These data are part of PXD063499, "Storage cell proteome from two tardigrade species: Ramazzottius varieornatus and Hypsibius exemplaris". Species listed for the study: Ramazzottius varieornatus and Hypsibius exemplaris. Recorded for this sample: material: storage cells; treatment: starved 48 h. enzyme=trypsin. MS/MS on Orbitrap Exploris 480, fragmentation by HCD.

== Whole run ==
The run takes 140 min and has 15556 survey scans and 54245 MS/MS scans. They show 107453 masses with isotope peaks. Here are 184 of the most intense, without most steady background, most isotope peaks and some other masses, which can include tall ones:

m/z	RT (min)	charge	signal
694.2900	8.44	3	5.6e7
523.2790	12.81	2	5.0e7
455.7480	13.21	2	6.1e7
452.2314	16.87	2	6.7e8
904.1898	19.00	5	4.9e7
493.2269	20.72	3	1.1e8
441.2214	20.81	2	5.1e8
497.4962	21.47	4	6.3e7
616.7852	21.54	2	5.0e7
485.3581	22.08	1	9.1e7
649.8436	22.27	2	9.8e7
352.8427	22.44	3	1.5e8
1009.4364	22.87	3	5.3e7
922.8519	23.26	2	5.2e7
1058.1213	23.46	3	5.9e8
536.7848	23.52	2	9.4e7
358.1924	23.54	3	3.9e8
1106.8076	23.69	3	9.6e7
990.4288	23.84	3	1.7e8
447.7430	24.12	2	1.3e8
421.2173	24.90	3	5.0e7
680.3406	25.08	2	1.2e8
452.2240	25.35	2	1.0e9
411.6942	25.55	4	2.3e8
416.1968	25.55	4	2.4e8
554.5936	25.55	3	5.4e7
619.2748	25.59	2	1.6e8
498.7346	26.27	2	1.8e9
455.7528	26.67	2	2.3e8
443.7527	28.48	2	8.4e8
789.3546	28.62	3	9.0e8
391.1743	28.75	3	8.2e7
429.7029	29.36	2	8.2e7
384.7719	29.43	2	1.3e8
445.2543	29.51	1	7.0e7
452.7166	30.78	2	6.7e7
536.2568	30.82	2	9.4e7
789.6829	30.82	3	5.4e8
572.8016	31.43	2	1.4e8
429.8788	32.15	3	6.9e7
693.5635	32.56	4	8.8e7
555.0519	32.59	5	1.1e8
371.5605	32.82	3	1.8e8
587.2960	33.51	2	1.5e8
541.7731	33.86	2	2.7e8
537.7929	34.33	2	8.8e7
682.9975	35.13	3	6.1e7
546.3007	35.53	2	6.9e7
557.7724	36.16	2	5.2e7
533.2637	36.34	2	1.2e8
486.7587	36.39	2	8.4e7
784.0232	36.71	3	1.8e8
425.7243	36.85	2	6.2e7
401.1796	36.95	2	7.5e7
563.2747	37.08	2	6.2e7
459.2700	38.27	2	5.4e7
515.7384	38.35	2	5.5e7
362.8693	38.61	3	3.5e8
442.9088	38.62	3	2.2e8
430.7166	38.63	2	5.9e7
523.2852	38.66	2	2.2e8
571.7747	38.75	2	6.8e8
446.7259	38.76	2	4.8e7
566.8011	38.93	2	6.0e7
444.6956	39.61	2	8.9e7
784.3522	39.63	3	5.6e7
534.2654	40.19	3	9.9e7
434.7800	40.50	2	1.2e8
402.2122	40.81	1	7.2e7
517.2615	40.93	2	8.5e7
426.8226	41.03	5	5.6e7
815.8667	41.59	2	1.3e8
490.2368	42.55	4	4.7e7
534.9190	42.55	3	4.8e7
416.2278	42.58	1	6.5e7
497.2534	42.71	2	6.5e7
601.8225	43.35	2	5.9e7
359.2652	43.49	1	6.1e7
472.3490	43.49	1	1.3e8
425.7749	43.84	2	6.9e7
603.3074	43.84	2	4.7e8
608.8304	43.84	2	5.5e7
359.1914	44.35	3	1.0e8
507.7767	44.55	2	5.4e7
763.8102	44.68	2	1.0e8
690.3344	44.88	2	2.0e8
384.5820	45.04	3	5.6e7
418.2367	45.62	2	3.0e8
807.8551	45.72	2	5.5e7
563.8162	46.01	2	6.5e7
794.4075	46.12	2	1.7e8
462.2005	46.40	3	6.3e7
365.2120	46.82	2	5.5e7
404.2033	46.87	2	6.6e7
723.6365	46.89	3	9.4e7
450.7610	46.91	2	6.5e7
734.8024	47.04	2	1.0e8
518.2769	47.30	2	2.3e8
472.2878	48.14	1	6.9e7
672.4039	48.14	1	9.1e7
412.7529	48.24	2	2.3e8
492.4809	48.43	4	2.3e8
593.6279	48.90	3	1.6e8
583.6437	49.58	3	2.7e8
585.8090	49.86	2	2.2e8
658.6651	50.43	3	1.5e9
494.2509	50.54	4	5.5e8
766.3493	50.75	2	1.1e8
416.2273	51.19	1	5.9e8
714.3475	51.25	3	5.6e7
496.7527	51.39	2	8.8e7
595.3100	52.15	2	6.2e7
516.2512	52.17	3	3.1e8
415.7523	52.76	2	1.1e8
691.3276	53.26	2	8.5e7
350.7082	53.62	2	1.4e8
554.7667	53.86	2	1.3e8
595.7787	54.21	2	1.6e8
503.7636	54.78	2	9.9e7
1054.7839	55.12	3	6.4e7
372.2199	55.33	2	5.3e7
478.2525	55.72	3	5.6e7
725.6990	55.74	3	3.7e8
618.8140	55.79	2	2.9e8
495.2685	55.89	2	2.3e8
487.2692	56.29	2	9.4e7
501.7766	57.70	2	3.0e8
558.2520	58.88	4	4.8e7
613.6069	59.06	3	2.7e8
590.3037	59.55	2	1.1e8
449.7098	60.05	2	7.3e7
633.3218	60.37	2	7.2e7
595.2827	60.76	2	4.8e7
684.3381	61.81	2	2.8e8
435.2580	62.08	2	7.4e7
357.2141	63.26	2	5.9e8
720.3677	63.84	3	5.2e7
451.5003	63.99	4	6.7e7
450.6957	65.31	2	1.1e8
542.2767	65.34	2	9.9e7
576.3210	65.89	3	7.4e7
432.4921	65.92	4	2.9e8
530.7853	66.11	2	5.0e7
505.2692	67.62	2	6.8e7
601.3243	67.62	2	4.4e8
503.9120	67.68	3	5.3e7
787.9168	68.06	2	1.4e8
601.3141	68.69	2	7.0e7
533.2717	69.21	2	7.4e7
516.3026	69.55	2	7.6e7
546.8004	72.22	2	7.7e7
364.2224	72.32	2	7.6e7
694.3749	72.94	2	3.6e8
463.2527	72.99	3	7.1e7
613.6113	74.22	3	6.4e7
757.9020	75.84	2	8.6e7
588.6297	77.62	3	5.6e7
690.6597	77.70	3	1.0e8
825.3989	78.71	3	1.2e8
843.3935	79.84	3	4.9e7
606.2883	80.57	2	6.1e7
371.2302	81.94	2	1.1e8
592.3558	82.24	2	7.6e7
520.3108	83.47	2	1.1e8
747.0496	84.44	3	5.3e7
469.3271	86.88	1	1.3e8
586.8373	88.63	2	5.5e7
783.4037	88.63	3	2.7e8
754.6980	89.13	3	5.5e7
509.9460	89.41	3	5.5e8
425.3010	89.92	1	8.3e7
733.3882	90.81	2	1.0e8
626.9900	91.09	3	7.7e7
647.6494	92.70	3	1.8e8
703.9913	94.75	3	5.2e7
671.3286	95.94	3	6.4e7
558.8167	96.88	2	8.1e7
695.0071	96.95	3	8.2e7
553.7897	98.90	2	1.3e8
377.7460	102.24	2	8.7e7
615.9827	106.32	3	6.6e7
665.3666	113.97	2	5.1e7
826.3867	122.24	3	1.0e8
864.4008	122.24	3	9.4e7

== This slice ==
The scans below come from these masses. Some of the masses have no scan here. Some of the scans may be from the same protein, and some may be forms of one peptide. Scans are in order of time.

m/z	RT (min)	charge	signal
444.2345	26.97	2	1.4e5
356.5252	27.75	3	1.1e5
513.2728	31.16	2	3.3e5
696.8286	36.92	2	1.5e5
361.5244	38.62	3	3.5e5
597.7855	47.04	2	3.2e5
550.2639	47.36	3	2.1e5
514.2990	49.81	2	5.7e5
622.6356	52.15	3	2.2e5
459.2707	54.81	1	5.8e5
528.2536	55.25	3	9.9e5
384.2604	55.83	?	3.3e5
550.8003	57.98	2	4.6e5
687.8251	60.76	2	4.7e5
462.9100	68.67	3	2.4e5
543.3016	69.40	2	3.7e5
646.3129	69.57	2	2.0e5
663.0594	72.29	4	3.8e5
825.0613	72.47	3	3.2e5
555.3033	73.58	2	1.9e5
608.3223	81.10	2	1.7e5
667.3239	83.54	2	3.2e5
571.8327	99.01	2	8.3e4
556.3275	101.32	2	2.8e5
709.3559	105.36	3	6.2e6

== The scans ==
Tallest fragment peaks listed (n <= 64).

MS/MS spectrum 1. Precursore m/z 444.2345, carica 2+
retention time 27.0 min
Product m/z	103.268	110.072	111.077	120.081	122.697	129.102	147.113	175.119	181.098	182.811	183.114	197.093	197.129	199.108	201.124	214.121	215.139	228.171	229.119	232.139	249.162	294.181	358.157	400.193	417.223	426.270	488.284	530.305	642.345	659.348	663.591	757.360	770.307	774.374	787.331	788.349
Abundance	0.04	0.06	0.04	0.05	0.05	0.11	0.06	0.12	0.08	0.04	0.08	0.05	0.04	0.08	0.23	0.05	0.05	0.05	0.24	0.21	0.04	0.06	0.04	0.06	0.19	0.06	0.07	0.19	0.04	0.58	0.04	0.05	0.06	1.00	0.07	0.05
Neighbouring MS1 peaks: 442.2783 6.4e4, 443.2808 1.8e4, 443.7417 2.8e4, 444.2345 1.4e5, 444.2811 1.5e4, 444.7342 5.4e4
Interpretation: IDEINQR
How sure: highly likely, 90%
Close rivals: n/a
Ion assignments:
y_1 +R	175.119
y_3 +NQ	417.223
y_4 +I	530.305
y_5 +E	659.348
y_6 +D	774.374
b_2 +ID	229.119
b_3 +E	358.157
y_3-NH3	400.193
a_2	201.124

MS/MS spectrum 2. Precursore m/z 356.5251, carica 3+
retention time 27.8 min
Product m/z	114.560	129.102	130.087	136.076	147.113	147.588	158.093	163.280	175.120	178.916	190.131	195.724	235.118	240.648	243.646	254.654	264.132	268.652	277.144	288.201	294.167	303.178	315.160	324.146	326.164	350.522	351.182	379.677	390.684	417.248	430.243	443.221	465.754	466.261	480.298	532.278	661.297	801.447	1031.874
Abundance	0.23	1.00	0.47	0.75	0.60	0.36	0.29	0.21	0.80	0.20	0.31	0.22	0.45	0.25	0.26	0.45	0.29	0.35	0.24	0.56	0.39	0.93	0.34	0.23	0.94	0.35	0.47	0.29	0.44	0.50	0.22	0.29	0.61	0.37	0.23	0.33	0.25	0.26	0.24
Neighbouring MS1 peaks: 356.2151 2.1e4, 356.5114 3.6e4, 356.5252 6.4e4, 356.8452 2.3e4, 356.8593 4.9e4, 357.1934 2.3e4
Interpretation: HRLEDELR
How sure: almost certain, 99%
Close rivals: n/a
Ion assignments:
y_1 +R	175.120
y_2 +L	288.201
y_3 +E	417.248
y_4 +D	532.278
y_7^2+ +RLE	465.754
b_2 +HR	294.167
b_2^2+	147.588
b_4^2+ +LE	268.652
b_5^2+ +D	326.164
b_6^2+ +E	390.684
y_1-NH3	158.093
b_2-NH3	277.144
precursor-H2O^3+	350.522

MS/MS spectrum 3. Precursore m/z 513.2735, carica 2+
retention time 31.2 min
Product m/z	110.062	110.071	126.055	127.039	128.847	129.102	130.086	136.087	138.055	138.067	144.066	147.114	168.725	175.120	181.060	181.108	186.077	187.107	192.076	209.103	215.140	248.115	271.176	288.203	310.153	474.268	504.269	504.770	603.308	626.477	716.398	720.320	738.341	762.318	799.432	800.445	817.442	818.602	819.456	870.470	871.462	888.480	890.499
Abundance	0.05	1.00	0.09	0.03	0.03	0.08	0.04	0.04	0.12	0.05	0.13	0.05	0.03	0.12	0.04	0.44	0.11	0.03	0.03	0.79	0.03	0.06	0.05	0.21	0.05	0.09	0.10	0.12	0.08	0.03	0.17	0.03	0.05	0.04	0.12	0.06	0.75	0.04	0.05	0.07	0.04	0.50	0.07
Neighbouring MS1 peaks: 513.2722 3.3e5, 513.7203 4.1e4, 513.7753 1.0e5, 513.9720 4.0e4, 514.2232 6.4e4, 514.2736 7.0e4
Interpretation: HATLEGEIR
How sure: almost certain, 99%
Close rivals: n/a
Ion assignments:
y_1 +R	175.120
y_2 +I	288.203
y_4 +GE	474.268
y_5 +E	603.308
y_6 +L	716.398
y_7 +T	817.442
y_8 +A	888.480
b_2 +HA	209.103
b_3 +T	310.153
b_7	738.341
y_2-NH3	271.176
y_7-H2O	799.432
y_8-H2O	870.470
y_8-NH3	871.462
a_2	181.108
precursor-H2O^2+	504.269
int TL	215.140
imm(H)	110.071
precursor-H2O^2+ isotope	504.770

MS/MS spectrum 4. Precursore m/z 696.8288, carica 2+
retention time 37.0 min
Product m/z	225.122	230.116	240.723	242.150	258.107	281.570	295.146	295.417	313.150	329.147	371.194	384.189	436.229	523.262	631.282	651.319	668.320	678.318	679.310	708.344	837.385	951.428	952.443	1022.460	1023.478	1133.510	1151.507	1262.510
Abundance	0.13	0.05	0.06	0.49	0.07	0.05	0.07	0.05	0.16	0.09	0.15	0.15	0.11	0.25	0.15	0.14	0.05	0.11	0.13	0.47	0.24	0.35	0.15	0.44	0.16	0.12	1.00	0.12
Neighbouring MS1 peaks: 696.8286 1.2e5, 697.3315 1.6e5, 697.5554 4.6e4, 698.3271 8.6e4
Interpretation: LQEANEGQSFNR
How sure: almost certain, 99%
Close rivals: n/a
Ion assignments:
y_3 +FNR	436.229
y_4 +S	523.262
y_5 +Q	651.319
y_6 +G	708.344
y_7 +E	837.385
y_8 +N	951.428
y_9 +A	1022.460
y_10 +E	1151.507
b_2 +LQ	242.150
b_3 +E	371.194
y_11-H2O^2+	631.282
b_2-NH3	225.122
int QE-CO	230.116
int QE	258.107
int QEA	329.147

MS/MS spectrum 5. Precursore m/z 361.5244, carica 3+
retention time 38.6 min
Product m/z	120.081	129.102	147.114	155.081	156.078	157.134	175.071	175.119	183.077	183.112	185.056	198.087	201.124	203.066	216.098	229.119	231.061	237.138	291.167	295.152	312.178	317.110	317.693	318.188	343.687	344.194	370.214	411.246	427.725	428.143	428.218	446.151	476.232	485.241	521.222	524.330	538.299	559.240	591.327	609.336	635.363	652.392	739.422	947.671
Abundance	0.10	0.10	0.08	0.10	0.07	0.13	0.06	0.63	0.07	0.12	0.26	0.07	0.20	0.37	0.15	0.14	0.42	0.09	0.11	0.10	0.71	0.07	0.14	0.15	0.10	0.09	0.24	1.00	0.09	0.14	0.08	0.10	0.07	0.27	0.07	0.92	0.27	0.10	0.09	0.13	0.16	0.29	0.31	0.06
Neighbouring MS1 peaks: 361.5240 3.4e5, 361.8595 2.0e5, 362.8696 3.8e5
Interpretation: LDDSQLVHR
How sure: almost certain, 99%
Close rivals: n/a
Ion assignments:
y_1 +R	175.119
y_2 +H	312.178
y_3 +V	411.246
y_4 +L	524.330
y_5 +Q	652.392
y_6 +S	739.422
y_6^2+	370.214
y_7^2+ +D	427.725
y_8^2+ +D	485.241
b_2 +LD	229.119
b_5 +DSQ	559.240
y_2-NH3	295.152
y_5-NH3	635.363
y_5-NH3^2+	318.188
y_8-H2O^2+	476.232
a_2	201.124
int DS-CO	175.071
int DS-H2O	185.056
int SQ-H2O	198.087
int DS	203.066
int SQ	216.098
int DD	231.061
int DDSQ	446.151

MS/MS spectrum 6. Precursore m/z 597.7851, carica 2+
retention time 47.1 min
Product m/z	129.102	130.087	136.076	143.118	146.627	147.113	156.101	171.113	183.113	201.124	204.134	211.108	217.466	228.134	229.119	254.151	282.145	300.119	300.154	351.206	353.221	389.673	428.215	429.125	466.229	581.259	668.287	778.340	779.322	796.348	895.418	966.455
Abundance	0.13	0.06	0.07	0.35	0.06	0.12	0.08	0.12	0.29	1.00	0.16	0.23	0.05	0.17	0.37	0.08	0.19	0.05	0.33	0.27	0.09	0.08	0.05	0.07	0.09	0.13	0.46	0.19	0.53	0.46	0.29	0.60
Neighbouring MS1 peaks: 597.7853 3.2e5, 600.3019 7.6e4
Interpretation: EVAVQSDDFGK
How sure: almost certain, 99%
Close rivals: n/a
Ion assignments:
y_1 +K	147.113
y_2 +G	204.134
y_3 +F	351.206
y_4 +D	466.229
y_5 +D	581.259
y_6 +S	668.287
y_7 +Q	796.348
y_8 +V	895.418
y_9 +A	966.455
b_2 +EV	229.119
b_3 +A	300.154
y_1-H2O	129.102
y_1-NH3	130.087
y_7-H2O	778.340
y_7-NH3	779.322
y_7-H2O^2+	389.673
b_2-H2O	211.108
b_3-H2O	282.145
a_2	201.124
int VA-CO	143.118
int VA	171.113
int VQ	228.134

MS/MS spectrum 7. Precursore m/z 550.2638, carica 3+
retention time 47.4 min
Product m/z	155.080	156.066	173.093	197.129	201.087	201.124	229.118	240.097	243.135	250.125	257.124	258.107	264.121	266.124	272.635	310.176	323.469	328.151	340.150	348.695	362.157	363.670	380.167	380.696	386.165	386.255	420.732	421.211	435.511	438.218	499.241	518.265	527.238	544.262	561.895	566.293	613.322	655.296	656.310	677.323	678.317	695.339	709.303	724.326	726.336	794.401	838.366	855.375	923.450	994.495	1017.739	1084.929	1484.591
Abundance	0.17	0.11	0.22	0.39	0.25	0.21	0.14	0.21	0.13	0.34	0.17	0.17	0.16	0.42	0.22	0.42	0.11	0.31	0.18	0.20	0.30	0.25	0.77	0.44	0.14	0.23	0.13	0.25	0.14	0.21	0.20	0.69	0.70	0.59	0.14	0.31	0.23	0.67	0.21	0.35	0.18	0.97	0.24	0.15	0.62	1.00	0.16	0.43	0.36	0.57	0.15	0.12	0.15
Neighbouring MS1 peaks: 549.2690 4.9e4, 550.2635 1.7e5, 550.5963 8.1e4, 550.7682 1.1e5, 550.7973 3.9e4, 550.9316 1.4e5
Interpretation: HQNFQAEVEQQYK
How sure: almost certain, 99%
Close rivals: n/a
Ion assignments:
y_2 +YK	310.176
y_4 +QQ	566.293
y_5 +E	695.339
y_6 +V	794.401
y_7 +E	923.450
y_8 +A	994.495
b_2 +HQ	266.124
b_3 +N	380.167
b_4 +F	527.238
b_4^2+	264.121
b_5 +Q	655.296
b_5^2+	328.151
b_6 +A	726.336
b_6^2+	363.670
b_7 +E	855.375
y_3-NH3	421.211
y_5-H2O	677.323
y_5-NH3	678.317
b_3-H2O	362.157
b_6-NH3	709.303
a_4	499.241
precursor-H2O^3+	544.262
int AE-CO	173.093
int AE	201.087
int EV-CO	201.124
int EV	229.118
int EQ-H2O	240.097
int QQ	257.124
int EQ	258.107
int EQQ	386.165

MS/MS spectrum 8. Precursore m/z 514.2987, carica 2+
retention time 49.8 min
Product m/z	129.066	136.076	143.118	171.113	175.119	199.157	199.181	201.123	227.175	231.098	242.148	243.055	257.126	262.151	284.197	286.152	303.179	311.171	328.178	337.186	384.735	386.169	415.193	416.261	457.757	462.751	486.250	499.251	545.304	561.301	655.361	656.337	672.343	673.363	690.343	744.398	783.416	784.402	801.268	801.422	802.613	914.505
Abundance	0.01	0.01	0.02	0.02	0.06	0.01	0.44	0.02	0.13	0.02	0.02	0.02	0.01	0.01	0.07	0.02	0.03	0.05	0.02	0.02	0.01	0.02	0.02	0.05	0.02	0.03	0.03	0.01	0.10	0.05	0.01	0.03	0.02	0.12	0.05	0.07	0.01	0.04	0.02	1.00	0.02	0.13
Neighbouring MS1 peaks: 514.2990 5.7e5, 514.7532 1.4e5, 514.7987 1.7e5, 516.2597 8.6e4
Interpretation: LLGAQEIQR
How sure: almost certain, 99%
Close rivals: n/a
Ion assignments:
y_1 +R	175.119
y_2 +Q	303.179
y_3 +I	416.261
y_4 +E	545.304
y_5 +Q	673.363
y_5^2+	337.186
y_6 +A	744.398
y_7 +G	801.422
y_8 +L	914.505
y_8^2+	457.757
b_2 +LL	227.175
b_3 +G	284.197
y_2-NH3	286.152
y_5-NH3	656.337
y_5-H2O^2+	328.178
y_7-H2O	783.416
y_7-NH3	784.402
a_2	199.181
int GA	129.066
int LG-CO	143.118
int LG	171.113
int IQ	242.148
int GAQ	257.126
int GAQE	386.169
int QEIQ	499.251

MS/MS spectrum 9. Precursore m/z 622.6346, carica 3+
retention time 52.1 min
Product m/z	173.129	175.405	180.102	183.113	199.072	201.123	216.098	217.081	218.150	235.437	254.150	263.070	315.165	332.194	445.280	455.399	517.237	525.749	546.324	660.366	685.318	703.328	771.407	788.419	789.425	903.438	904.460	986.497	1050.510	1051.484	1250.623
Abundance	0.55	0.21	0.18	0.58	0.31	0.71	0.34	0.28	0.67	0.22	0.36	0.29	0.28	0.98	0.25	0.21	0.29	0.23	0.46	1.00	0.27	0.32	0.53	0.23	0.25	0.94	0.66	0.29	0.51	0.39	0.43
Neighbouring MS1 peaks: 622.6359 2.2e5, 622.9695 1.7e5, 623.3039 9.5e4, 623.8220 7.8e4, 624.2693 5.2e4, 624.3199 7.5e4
Interpretation: LSASEQSLM[Oxidation]DQNTINAK
How sure: almost certain, 99%
Close rivals: n/a
Ion assignments:
y_2 +AK	218.150
y_3 +N	332.194
y_4 +I	445.280
y_5 +T	546.324
y_6 +N	660.366
y_7 +Q	788.419
y_8 +D	903.438
y_9^2+ +M[Oxidation]	525.749
y_11 +SL	1250.623
b_2 +LS	201.123
b_7	703.328
y_3-NH3	315.165
y_7-NH3	771.407
y_9-CH4SO	986.497
y_9-NH3^2+	517.237
b_2-H2O	183.113
b_3-H2O	254.150
b_7-H2O	685.318
a_2	173.129
int SE-H2O	199.072
int QS	216.098
int SE	217.081
int M[Oxidation]D	263.070

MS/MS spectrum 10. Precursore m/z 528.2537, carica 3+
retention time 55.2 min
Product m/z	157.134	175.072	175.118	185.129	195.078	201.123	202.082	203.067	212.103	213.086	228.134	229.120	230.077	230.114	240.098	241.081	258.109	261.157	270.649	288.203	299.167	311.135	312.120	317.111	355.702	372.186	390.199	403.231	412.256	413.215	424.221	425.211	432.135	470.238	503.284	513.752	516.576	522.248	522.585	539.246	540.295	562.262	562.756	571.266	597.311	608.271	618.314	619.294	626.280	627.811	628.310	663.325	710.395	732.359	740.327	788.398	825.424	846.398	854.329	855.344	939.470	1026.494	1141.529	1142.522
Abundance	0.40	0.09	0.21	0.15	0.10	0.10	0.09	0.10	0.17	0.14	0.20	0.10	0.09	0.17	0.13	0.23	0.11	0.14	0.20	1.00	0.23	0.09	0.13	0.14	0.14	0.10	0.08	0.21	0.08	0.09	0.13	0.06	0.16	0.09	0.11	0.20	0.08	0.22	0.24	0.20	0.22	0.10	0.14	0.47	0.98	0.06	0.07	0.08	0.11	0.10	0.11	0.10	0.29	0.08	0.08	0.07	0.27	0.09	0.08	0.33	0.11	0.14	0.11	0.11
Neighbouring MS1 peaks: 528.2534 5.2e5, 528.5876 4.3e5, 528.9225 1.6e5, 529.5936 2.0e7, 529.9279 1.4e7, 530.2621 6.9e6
Interpretation: QEALDSNDLGHDLR
How sure: almost certain, 99%
Close rivals: n/a
Ion assignments:
y_1 +R	175.118
y_2 +L	288.203
y_3 +D	403.231
y_4 +H	540.295
y_4^2+	270.649
y_5 +G	597.311
y_6 +L	710.395
y_6^2+	355.702
y_7 +D	825.424
y_7^2+	413.215
y_8 +N	939.470
y_8^2+	470.238
y_9 +S	1026.494
y_9^2+	513.752
y_10 +D	1141.529
y_10^2+	571.266
y_11^2+ +L	627.811
y_12^2+ +A	663.325
b_2 +QE	258.109
y_10-H2O^2+	562.262
y_10-NH3^2+	562.756
y_11-NH3^2+	619.294
b_2-H2O	240.098
b_2-NH3	241.081
b_3-H2O	311.135
b_3-NH3	312.120
b_4-H2O	424.221
b_5-H2O	539.246
b_6-H2O	626.280
b_7-H2O	740.327
b_8-H2O	855.344
a_2	230.114
precursor-H2O^3+	522.248
precursor-NH3^3+	522.585
int AL-CO	157.134
int DS-CO	175.072
int AL	185.129
int LD-CO	201.123
int SN	202.082
int DS	203.067
int LD	229.120
int ND	230.077
int DSN	317.111
int DSND	432.135
y_11^2+ isotope	628.310
y_10 isotope	1142.522

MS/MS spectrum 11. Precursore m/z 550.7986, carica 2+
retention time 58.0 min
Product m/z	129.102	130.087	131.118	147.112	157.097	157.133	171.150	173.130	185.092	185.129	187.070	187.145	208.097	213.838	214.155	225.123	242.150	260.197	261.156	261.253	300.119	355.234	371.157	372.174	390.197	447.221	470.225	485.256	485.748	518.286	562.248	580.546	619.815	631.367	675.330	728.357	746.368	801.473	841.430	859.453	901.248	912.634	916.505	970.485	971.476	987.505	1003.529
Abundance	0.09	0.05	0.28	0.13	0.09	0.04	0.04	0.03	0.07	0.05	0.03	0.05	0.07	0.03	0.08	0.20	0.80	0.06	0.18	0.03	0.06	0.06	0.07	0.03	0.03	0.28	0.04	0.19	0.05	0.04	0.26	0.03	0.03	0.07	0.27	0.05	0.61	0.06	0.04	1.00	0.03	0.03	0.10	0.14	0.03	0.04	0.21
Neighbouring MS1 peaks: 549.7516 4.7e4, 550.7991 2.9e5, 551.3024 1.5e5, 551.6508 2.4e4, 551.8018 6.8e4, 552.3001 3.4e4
Interpretation: IQIALDGEGGK
How sure: almost certain, 99%
Close rivals: n/a
Ion assignments:
y_1 +K	147.112
y_3 +GG	261.156
y_4 +E	390.197
y_5 +G	447.221
y_6 +D	562.248
y_7 +L	675.330
y_8 +A	746.368
y_9 +I	859.453
y_10 +Q	987.505
b_2 +IQ	242.150
b_3 +I	355.234
y_1-H2O	129.102
y_1-NH3	130.087
y_8-H2O	728.357
y_10-NH3	970.485
y_10-H2O^2+	485.256
y_10-NH3^2+	485.748
b_2-NH3	225.123
a_2	214.155
int IA-CO	157.133
int IA	185.129
int GE	187.070

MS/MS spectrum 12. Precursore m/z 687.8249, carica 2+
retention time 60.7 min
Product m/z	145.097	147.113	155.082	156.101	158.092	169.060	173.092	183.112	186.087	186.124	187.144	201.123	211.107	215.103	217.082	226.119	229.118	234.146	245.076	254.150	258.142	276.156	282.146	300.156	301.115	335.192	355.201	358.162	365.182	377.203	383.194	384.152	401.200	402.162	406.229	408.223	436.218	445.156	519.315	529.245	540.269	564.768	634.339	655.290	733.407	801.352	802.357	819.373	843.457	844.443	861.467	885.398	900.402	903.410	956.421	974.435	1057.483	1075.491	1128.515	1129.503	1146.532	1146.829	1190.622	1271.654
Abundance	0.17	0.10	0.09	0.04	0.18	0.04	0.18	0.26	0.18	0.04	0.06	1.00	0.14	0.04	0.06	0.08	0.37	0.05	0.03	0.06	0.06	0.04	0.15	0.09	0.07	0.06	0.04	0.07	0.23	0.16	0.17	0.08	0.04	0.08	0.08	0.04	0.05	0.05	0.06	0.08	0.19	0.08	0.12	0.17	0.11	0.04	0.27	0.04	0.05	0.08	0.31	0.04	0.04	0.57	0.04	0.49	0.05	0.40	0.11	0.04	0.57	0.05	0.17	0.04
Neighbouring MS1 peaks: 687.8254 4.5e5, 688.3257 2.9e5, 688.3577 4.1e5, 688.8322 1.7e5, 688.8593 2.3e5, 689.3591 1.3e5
Interpretation: EVATATFDYTEK
How sure: almost certain, 99%
Close rivals: n/a
Ion assignments:
y_1 +K	147.113
y_2 +E	276.156
y_3 +T	377.203
y_4 +Y	540.269
y_5 +D	655.290
y_6 +F	802.357
y_7 +T	903.410
y_8 +A	974.435
y_9 +T	1075.491
y_10 +A	1146.532
b_2 +EV	229.118
b_3 +A	300.156
b_4 +T	401.200
y_2-H2O	258.142
y_7-H2O	885.398
y_9-H2O	1057.483
y_9-H2O^2+	529.245
y_10-H2O	1128.515
y_10-NH3	1129.503
y_10-H2O^2+	564.768
b_2-H2O	211.107
b_3-H2O	282.146
b_4-H2O	383.194
a_2	201.123
int AT-CO	145.097
int AT-H2O	155.082
int AT	173.092
Likely also present: NADTIQVDIATSK, charge 2, m/z 688.36; its peaks: b_2 186.087, y_2 234.146, b_3 301.115, y_3 335.192, b_4 402.162, y_4 406.229, y_5 519.315, y_6 634.339, y_7 733.407, y_8 861.467, y_11 1190.622

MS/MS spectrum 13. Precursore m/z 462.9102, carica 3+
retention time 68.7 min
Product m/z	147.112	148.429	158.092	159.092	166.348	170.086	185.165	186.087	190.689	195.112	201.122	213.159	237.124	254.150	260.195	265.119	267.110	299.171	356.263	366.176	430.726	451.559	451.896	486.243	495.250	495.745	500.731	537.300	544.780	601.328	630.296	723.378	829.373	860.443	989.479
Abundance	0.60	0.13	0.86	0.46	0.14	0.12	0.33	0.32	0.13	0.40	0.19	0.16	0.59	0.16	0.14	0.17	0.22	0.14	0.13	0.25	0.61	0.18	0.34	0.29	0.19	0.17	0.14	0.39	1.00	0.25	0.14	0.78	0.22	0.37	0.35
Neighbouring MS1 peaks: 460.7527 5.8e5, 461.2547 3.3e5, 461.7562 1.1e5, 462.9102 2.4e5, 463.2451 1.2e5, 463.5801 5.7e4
Interpretation: NALVEHWNYLK
How sure: almost certain, 99%
Close rivals: n/a
Ion assignments:
y_1 +K	147.112
y_2 +L	260.195
y_4 +NY	537.300
y_5 +W	723.378
y_6 +H	860.443
y_6^2+	430.726
y_7 +E	989.479
y_7^2+	495.250
y_8^2+ +V	544.780
y_9^2+ +L	601.328
b_2 +NA	186.087
b_3 +L	299.171
y_7-H2O^2+	486.243
a_2	158.092
int LV-CO	185.165
int LV	213.159
int EH	267.110
int VEH	366.176
imm(W)	159.092

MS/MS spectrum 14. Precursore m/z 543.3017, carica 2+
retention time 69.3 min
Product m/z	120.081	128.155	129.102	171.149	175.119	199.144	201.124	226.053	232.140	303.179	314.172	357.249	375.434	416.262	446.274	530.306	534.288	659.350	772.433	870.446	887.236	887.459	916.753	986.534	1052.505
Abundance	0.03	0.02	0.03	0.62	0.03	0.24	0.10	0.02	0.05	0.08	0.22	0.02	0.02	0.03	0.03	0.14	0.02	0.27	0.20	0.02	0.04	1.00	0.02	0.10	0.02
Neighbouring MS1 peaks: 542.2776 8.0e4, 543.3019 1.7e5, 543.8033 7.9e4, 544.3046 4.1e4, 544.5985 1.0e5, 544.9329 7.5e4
Interpretation: VVDIENLAGR
How sure: almost certain, 99%
Close rivals: n/a
Ion assignments:
y_1 +R	175.119
y_2 +G	232.140
y_3 +A	303.179
y_4 +L	416.262
y_5 +N	530.306
y_6 +E	659.350
y_7 +I	772.433
y_8 +D	887.459
y_9 +V	986.534
b_2 +VV	199.144
b_3 +D	314.172
a_2	171.149

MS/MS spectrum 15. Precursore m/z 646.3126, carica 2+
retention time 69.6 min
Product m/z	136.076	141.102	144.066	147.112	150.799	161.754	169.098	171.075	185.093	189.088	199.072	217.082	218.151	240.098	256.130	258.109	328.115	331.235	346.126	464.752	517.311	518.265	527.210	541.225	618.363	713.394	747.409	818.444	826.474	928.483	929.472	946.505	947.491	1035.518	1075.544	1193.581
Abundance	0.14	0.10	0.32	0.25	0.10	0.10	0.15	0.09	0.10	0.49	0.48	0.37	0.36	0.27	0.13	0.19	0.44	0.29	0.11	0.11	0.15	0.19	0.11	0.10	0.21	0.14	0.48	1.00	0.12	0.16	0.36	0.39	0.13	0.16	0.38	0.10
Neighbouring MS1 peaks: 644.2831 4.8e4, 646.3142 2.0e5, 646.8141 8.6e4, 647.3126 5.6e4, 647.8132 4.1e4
Interpretation: DTEQAETWLAK
How sure: almost certain, 99%
Close rivals: n/a
Ion assignments:
y_1 +K	147.112
y_2 +A	218.151
y_3 +L	331.235
y_4 +W	517.311
y_5 +T	618.363
y_6 +E	747.409
y_7 +A	818.444
y_8 +Q	946.505
y_9 +E	1075.544
b_2 +DT	217.082
b_3 +E	346.126
y_8-NH3	929.472
y_8-H2O^2+	464.752
b_2-H2O	199.072
b_3-H2O	328.115
b_5-H2O	527.210
a_2	189.088
int EQ-H2O	240.098
int EQ	258.109

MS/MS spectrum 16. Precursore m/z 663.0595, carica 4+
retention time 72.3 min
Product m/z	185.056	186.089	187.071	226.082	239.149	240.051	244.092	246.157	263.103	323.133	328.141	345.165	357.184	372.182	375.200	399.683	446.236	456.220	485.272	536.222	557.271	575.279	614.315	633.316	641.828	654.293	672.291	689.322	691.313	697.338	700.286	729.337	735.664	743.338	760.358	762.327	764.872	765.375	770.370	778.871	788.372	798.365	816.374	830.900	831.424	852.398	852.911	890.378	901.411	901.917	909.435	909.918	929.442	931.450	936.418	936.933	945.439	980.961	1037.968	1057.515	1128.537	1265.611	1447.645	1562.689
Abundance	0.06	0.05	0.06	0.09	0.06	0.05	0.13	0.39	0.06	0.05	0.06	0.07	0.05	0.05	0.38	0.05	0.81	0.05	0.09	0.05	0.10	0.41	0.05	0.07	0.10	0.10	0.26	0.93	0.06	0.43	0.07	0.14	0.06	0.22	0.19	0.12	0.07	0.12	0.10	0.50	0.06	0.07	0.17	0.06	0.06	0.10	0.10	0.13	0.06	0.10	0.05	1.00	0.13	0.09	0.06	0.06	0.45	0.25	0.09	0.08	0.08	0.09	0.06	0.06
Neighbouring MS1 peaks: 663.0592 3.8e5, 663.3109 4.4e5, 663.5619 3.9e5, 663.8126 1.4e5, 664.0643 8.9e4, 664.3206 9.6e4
Interpretation: KQDLEDSLQAHQYFDAANEAEAR
How sure: almost certain, 99%
Close rivals: n/a
Ion assignments:
y_2 +AR	246.157
y_3 +E	375.200
y_4 +A	446.236
y_5 +E	575.279
y_6 +N	689.322
y_6^2+	345.165
y_7 +A	760.358
y_21^3+	798.365
b_4	485.272
b_5 +E	614.315
b_6 +D	729.337
b_7 +S	816.374
b_9 +LQ	1057.515
b_11 +AH	1265.611
b_11^2+	633.316
b_12^2+ +Q	697.338
b_13^2+ +Y	778.871
b_14^2+ +F	852.398
b_15^2+ +D	909.918
b_16^2+ +A	945.439
b_17^2+ +A	980.961
b_18^2+ +N	1037.968
y_3-H2O	357.184
y_5-H2O	557.271
y_6-NH3	672.291
y_7-NH3	743.338
b_2-H2O	239.149
b_7-H2O^2+	399.683
b_15-NH3^2+	901.411
b_16-NH3^2+	936.933
int AN	186.089
int DA	187.071
int QD	244.092
int FD	263.103
b_15-NH3^2+ isotope	901.917

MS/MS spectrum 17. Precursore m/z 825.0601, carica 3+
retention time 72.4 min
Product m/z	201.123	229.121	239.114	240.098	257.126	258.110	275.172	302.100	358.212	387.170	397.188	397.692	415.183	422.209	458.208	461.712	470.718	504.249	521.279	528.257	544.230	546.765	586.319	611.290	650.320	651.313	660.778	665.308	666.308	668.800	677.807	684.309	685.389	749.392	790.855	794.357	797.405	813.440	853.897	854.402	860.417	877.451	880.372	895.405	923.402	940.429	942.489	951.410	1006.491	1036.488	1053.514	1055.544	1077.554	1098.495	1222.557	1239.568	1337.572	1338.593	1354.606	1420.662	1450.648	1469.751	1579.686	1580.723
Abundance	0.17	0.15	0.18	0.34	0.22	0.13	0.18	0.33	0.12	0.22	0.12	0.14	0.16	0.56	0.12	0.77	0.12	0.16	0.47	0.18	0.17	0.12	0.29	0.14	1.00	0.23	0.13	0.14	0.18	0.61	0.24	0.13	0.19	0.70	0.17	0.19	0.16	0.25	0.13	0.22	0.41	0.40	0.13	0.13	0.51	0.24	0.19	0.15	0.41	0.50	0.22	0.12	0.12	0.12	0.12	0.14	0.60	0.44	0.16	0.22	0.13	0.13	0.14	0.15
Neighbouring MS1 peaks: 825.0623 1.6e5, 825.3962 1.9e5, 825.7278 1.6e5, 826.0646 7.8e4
Interpretation: QQFAAHQEIGEDLEQVEVM[Oxidation]QK
How sure: almost certain, 99%
Close rivals: n/a
Ion assignments:
y_2 +QK	275.172
y_3 +M[Oxidation]	422.209
y_4 +V	521.279
y_5 +E	650.320
y_6 +V	749.392
y_7 +Q	877.451
y_8 +E	1006.491
y_12	1420.662
b_2 +QQ	257.126
b_8	940.429
b_8^2+	470.718
b_9 +I	1053.514
b_11 +GE	1239.568
b_12 +D	1354.606
b_12^2+	677.807
y_3-CH4SO	358.212
y_4-NH3	504.249
y_5-CH4SO	586.319
y_6-CH4SO	685.389
y_7-NH3	860.417
y_8-CH4SO	942.489
y_13-CH4SO	1469.751
b_2-H2O	239.114
b_2-NH3	240.098
b_3-NH3	387.170
b_4-NH3	458.208
b_5-H2O	528.257
b_6-NH3	666.308
b_7-NH3	794.357
b_7-H2O^2+	397.188
b_8-NH3	923.402
b_8-H2O^2+	461.712
b_9-NH3	1036.488
b_10-H2O^2+	546.765
b_11-NH3	1222.557
b_11-H2O^2+	611.290
b_12-NH3	1337.572
b_12-H2O^2+	668.800
b_15-H2O^2+	853.897
int DL-CO	201.123
int DL	229.121
int QE	258.110
int GED	302.100
int IGED	415.183
b_15-H2O^2+ isotope	854.402

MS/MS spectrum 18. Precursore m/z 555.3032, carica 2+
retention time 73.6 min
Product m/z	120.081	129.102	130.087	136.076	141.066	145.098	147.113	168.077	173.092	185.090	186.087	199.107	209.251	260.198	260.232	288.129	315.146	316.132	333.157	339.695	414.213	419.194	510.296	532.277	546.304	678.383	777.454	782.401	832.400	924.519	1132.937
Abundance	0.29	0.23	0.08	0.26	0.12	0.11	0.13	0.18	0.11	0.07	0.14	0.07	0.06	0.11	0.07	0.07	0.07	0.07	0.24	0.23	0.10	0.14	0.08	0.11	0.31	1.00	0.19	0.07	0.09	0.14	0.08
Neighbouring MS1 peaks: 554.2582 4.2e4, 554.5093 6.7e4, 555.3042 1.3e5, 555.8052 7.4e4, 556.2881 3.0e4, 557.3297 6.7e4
Interpretation: QGFVPASYLK
How sure: almost certain, 99%
Close rivals: n/a
Ion assignments:
y_1 +K	147.113
y_2 +L	260.198
y_4 +SY	510.296
y_6 +PA	678.383
y_6^2+	339.695
y_7 +V	777.454
y_8 +F	924.519
b_2 +QG	186.087
b_3 +F	333.157
y_1-H2O	129.102
y_1-NH3	130.087
b_2-H2O	168.077
b_3-H2O	315.146
b_3-NH3	316.132
b_4-H2O	414.213
b_8-H2O	832.400
precursor-H2O^2+	546.304
int PASY	419.194
int PASYL	532.277
imm(F)	120.081
imm(Y)	136.076

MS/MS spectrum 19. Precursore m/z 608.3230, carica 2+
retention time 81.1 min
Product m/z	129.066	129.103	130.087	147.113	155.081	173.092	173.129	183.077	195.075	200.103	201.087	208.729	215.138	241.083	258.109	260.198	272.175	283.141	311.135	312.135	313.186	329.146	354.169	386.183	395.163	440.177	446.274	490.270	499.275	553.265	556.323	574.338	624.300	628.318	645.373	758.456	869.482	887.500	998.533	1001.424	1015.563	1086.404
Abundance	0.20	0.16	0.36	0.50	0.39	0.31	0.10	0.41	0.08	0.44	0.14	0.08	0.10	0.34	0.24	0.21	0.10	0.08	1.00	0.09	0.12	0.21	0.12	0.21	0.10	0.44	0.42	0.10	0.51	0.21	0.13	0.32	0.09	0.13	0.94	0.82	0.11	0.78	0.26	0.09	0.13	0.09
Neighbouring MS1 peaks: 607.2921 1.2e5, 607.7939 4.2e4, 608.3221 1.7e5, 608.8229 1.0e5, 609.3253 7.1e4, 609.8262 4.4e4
Interpretation: EAQELAQWIK
How sure: almost certain, 99%
Close rivals: n/a
Ion assignments:
y_1 +K	147.113
y_2 +I	260.198
y_3 +W	446.274
y_4 +Q	574.338
y_5 +A	645.373
y_6 +L	758.456
y_7 +E	887.500
y_8 +Q	1015.563
b_2 +EA	201.087
b_3 +Q	329.146
y_1-H2O	129.103
y_1-NH3	130.087
y_4-H2O	556.323
y_7-H2O	869.482
y_8-NH3	998.533
y_8-H2O^2+	499.275
b_2-H2O	183.077
b_3-H2O	311.135
b_4-H2O	440.177
b_5-H2O	553.265
b_6-H2O	624.300
a_2	173.092
int AQ	200.103
int QE	258.109
int LAQ	313.186
int AQW	386.183

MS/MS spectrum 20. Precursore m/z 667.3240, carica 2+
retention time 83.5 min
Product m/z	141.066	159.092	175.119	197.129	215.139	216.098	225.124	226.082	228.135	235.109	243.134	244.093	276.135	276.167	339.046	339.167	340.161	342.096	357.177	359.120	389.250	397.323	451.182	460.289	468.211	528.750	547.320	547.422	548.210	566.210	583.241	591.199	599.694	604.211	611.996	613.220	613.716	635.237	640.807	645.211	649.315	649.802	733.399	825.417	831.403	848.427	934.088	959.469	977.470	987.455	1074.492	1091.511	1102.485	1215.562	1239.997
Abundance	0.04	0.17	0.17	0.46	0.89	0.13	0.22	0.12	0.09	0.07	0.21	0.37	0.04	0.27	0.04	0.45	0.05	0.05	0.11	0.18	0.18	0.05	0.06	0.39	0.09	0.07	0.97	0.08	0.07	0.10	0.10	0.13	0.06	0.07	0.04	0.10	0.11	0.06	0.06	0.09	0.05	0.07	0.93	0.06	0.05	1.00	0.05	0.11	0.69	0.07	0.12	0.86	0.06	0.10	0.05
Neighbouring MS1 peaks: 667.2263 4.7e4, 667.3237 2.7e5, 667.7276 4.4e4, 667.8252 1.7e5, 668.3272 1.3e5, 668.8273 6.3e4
Interpretation: ELNEDWSALTR
How sure: almost certain, 99%
Close rivals: n/a
Ion assignments:
y_1 +R	175.119
y_2 +T	276.167
y_3 +L	389.250
y_4 +A	460.289
y_5 +S	547.320
y_6 +W	733.399
y_7 +D	848.427
y_8 +E	977.470
y_9 +N	1091.511
b_2 +EL	243.134
b_3 +N	357.177
y_7-NH3	831.403
y_9-NH3	1074.492
b_2-H2O	225.124
b_3-H2O	339.167
b_4-H2O	468.211
b_5-H2O	583.241
a_2	215.139
int NE-CO	216.098
int NE-H2O	226.082
int LN	228.135
int NE	244.093
int NED	359.120
imm(W)	159.092

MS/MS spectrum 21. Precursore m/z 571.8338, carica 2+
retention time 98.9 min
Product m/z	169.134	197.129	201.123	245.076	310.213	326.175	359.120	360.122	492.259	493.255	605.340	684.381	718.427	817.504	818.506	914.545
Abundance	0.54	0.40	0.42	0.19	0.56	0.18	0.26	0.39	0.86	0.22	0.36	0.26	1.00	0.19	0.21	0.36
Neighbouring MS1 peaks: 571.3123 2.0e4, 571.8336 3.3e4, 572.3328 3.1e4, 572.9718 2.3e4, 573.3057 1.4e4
Interpretation: DIPVLLPYGR
How sure: highly likely, 95%
Close rivals: n/a
Ion assignments:
y_4	492.259
y_5 +L	605.340
y_6 +L	718.427
y_7 +V	817.504
y_8 +P	914.545
b_3 +DIP	326.175
a_2	201.123
int PV-CO	169.134
int PV	197.129
int IPV	310.213

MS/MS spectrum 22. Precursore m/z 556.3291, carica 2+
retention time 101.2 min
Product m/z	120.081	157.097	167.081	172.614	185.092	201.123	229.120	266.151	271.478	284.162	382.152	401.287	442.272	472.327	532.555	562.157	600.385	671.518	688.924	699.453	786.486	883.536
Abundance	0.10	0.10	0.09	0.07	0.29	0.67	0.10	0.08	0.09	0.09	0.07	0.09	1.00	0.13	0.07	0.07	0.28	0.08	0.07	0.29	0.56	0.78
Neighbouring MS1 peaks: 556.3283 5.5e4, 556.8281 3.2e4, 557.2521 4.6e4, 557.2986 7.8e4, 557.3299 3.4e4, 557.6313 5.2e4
Interpretation: DLPSVQALLR
How sure: almost certain, 98%
Close rivals: n/a
Ion assignments:
y_3 +LLR	401.287
y_4 +A	472.327
y_5 +Q	600.385
y_6 +V	699.453
y_7 +S	786.486
y_8 +P	883.536
y_8^2+	442.272
b_2 +DL	229.120
a_2	201.123
int PS-CO	157.097
int PS-H2O	167.081
int PS	185.092
int PSV-H2O	266.151
int PSV	284.162

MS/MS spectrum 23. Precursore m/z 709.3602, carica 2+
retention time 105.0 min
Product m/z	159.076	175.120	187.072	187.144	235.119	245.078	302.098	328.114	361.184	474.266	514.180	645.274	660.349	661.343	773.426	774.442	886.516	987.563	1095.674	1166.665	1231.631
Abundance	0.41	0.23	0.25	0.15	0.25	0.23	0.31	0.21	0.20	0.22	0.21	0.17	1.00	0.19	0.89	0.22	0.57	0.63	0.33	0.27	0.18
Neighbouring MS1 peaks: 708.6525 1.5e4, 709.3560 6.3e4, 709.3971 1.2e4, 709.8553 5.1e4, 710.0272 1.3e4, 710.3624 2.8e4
Interpretation: DADETLIWIGER
How sure: highly likely, 90%
Close rivals: n/a
Ion assignments:
y_1 +R	175.120
y_3 +GE	361.184
y_4 +I	474.266
y_5 +W	660.349
y_6 +I	773.426
y_7 +L	886.516
y_8 +T	987.563
y_10 +DE	1231.631
b_2 +DA	187.072
b_3 +D	302.098
b_6 +ETL	645.274
b_5-H2O	514.180
a_2	159.076
int DE	245.078

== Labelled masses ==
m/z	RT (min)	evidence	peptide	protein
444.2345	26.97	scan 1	IDEINQR	SH3 domain-containing protein (A0A1D1VKI9)
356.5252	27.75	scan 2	HRLEDELR	SH3 domain-containing protein (A0A1D1VKI9)
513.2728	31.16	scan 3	HATLEGEIR	SH3 domain-containing protein (A0A1D1VKI9)
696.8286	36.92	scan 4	LQEANEGQSFNR	SH3 domain-containing protein (A0A1D1VKI9)
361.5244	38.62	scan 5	LDDSQLVHR	SH3 domain-containing protein (A0A1D1VKI9)
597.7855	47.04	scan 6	EVAVQSDDFGK	SH3 domain-containing protein (A0A1D1VKI9)
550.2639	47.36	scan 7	HQNFQAEVEQQYK	SH3 domain-containing protein (A0A1D1VKI9)
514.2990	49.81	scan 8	LLGAQEIQR	SH3 domain-containing protein (A0A1D1VKI9)
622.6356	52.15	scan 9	LSASEQSLM[Oxidation]DQNTINAK	SH3 domain-containing protein (A0A1D1VKI9)
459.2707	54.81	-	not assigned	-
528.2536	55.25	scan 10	QEALDSNDLGHDLR	SH3 domain-containing protein (A0A1D1VKI9)
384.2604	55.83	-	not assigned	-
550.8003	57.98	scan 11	IQIALDGEGGK	SH3 domain-containing protein (A0A1D1VKI9)
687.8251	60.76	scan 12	EVATATFDYTEK	SH3 domain-containing protein (A0A1D1VKI9)
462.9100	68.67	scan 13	NALVEHWNYLK	SH3 domain-containing protein (A0A1D1VKI9)
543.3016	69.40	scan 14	VVDIENLAGR	SH3 domain-containing protein (A0A1D1VKI9)
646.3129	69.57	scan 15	DTEQAETWLAK	SH3 domain-containing protein (A0A1D1VKI9)
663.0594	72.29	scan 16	KQDLEDSLQAHQYFDAANEAEAR	SH3 domain-containing protein (A0A1D1VKI9)
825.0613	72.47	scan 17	QQFAAHQEIGEDLEQVEVM[Oxidation]QK	SH3 domain-containing protein (A0A1D1VKI9)
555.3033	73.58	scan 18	QGFVPASYLK	SH3 domain-containing protein (A0A1D1VKI9)
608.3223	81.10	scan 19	EAQELAQWIK	SH3 domain-containing protein (A0A1D1VKI9)
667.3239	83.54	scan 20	ELNEDWSALTR	SH3 domain-containing protein (A0A1D1VKI9)
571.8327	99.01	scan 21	DIPVLLPYGR	SH3 domain-containing protein (A0A1D1VKI9)
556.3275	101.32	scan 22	DLPSVQALLR	SH3 domain-containing protein (A0A1D1VKI9)
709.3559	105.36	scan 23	DADETLIWIGER	SH3 domain-containing protein (A0A1D1VKI9)

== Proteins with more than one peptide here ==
- Scans 1, 2, 3, 4, 5, 6, 7, 8, 9, 10, 11, 12, 13, 14, 15, 16, 17, 18, 19, 20, 21, 22 and 23: 23 peptides of SH3 domain-containing protein (RvY_12154-1, A0A1D1VKI9). These scans cover residues 45-52, 93-116, 213-222, 260-268, 272-304, 366-374, 484-494, 623-631, 637-643, 683-694, 875-885, 892-914, 969-990, 1022-1031, 1037-1053, 1087-1096, 1099-1119, 1206-1219 and 1269-1279 of its 2420 residues.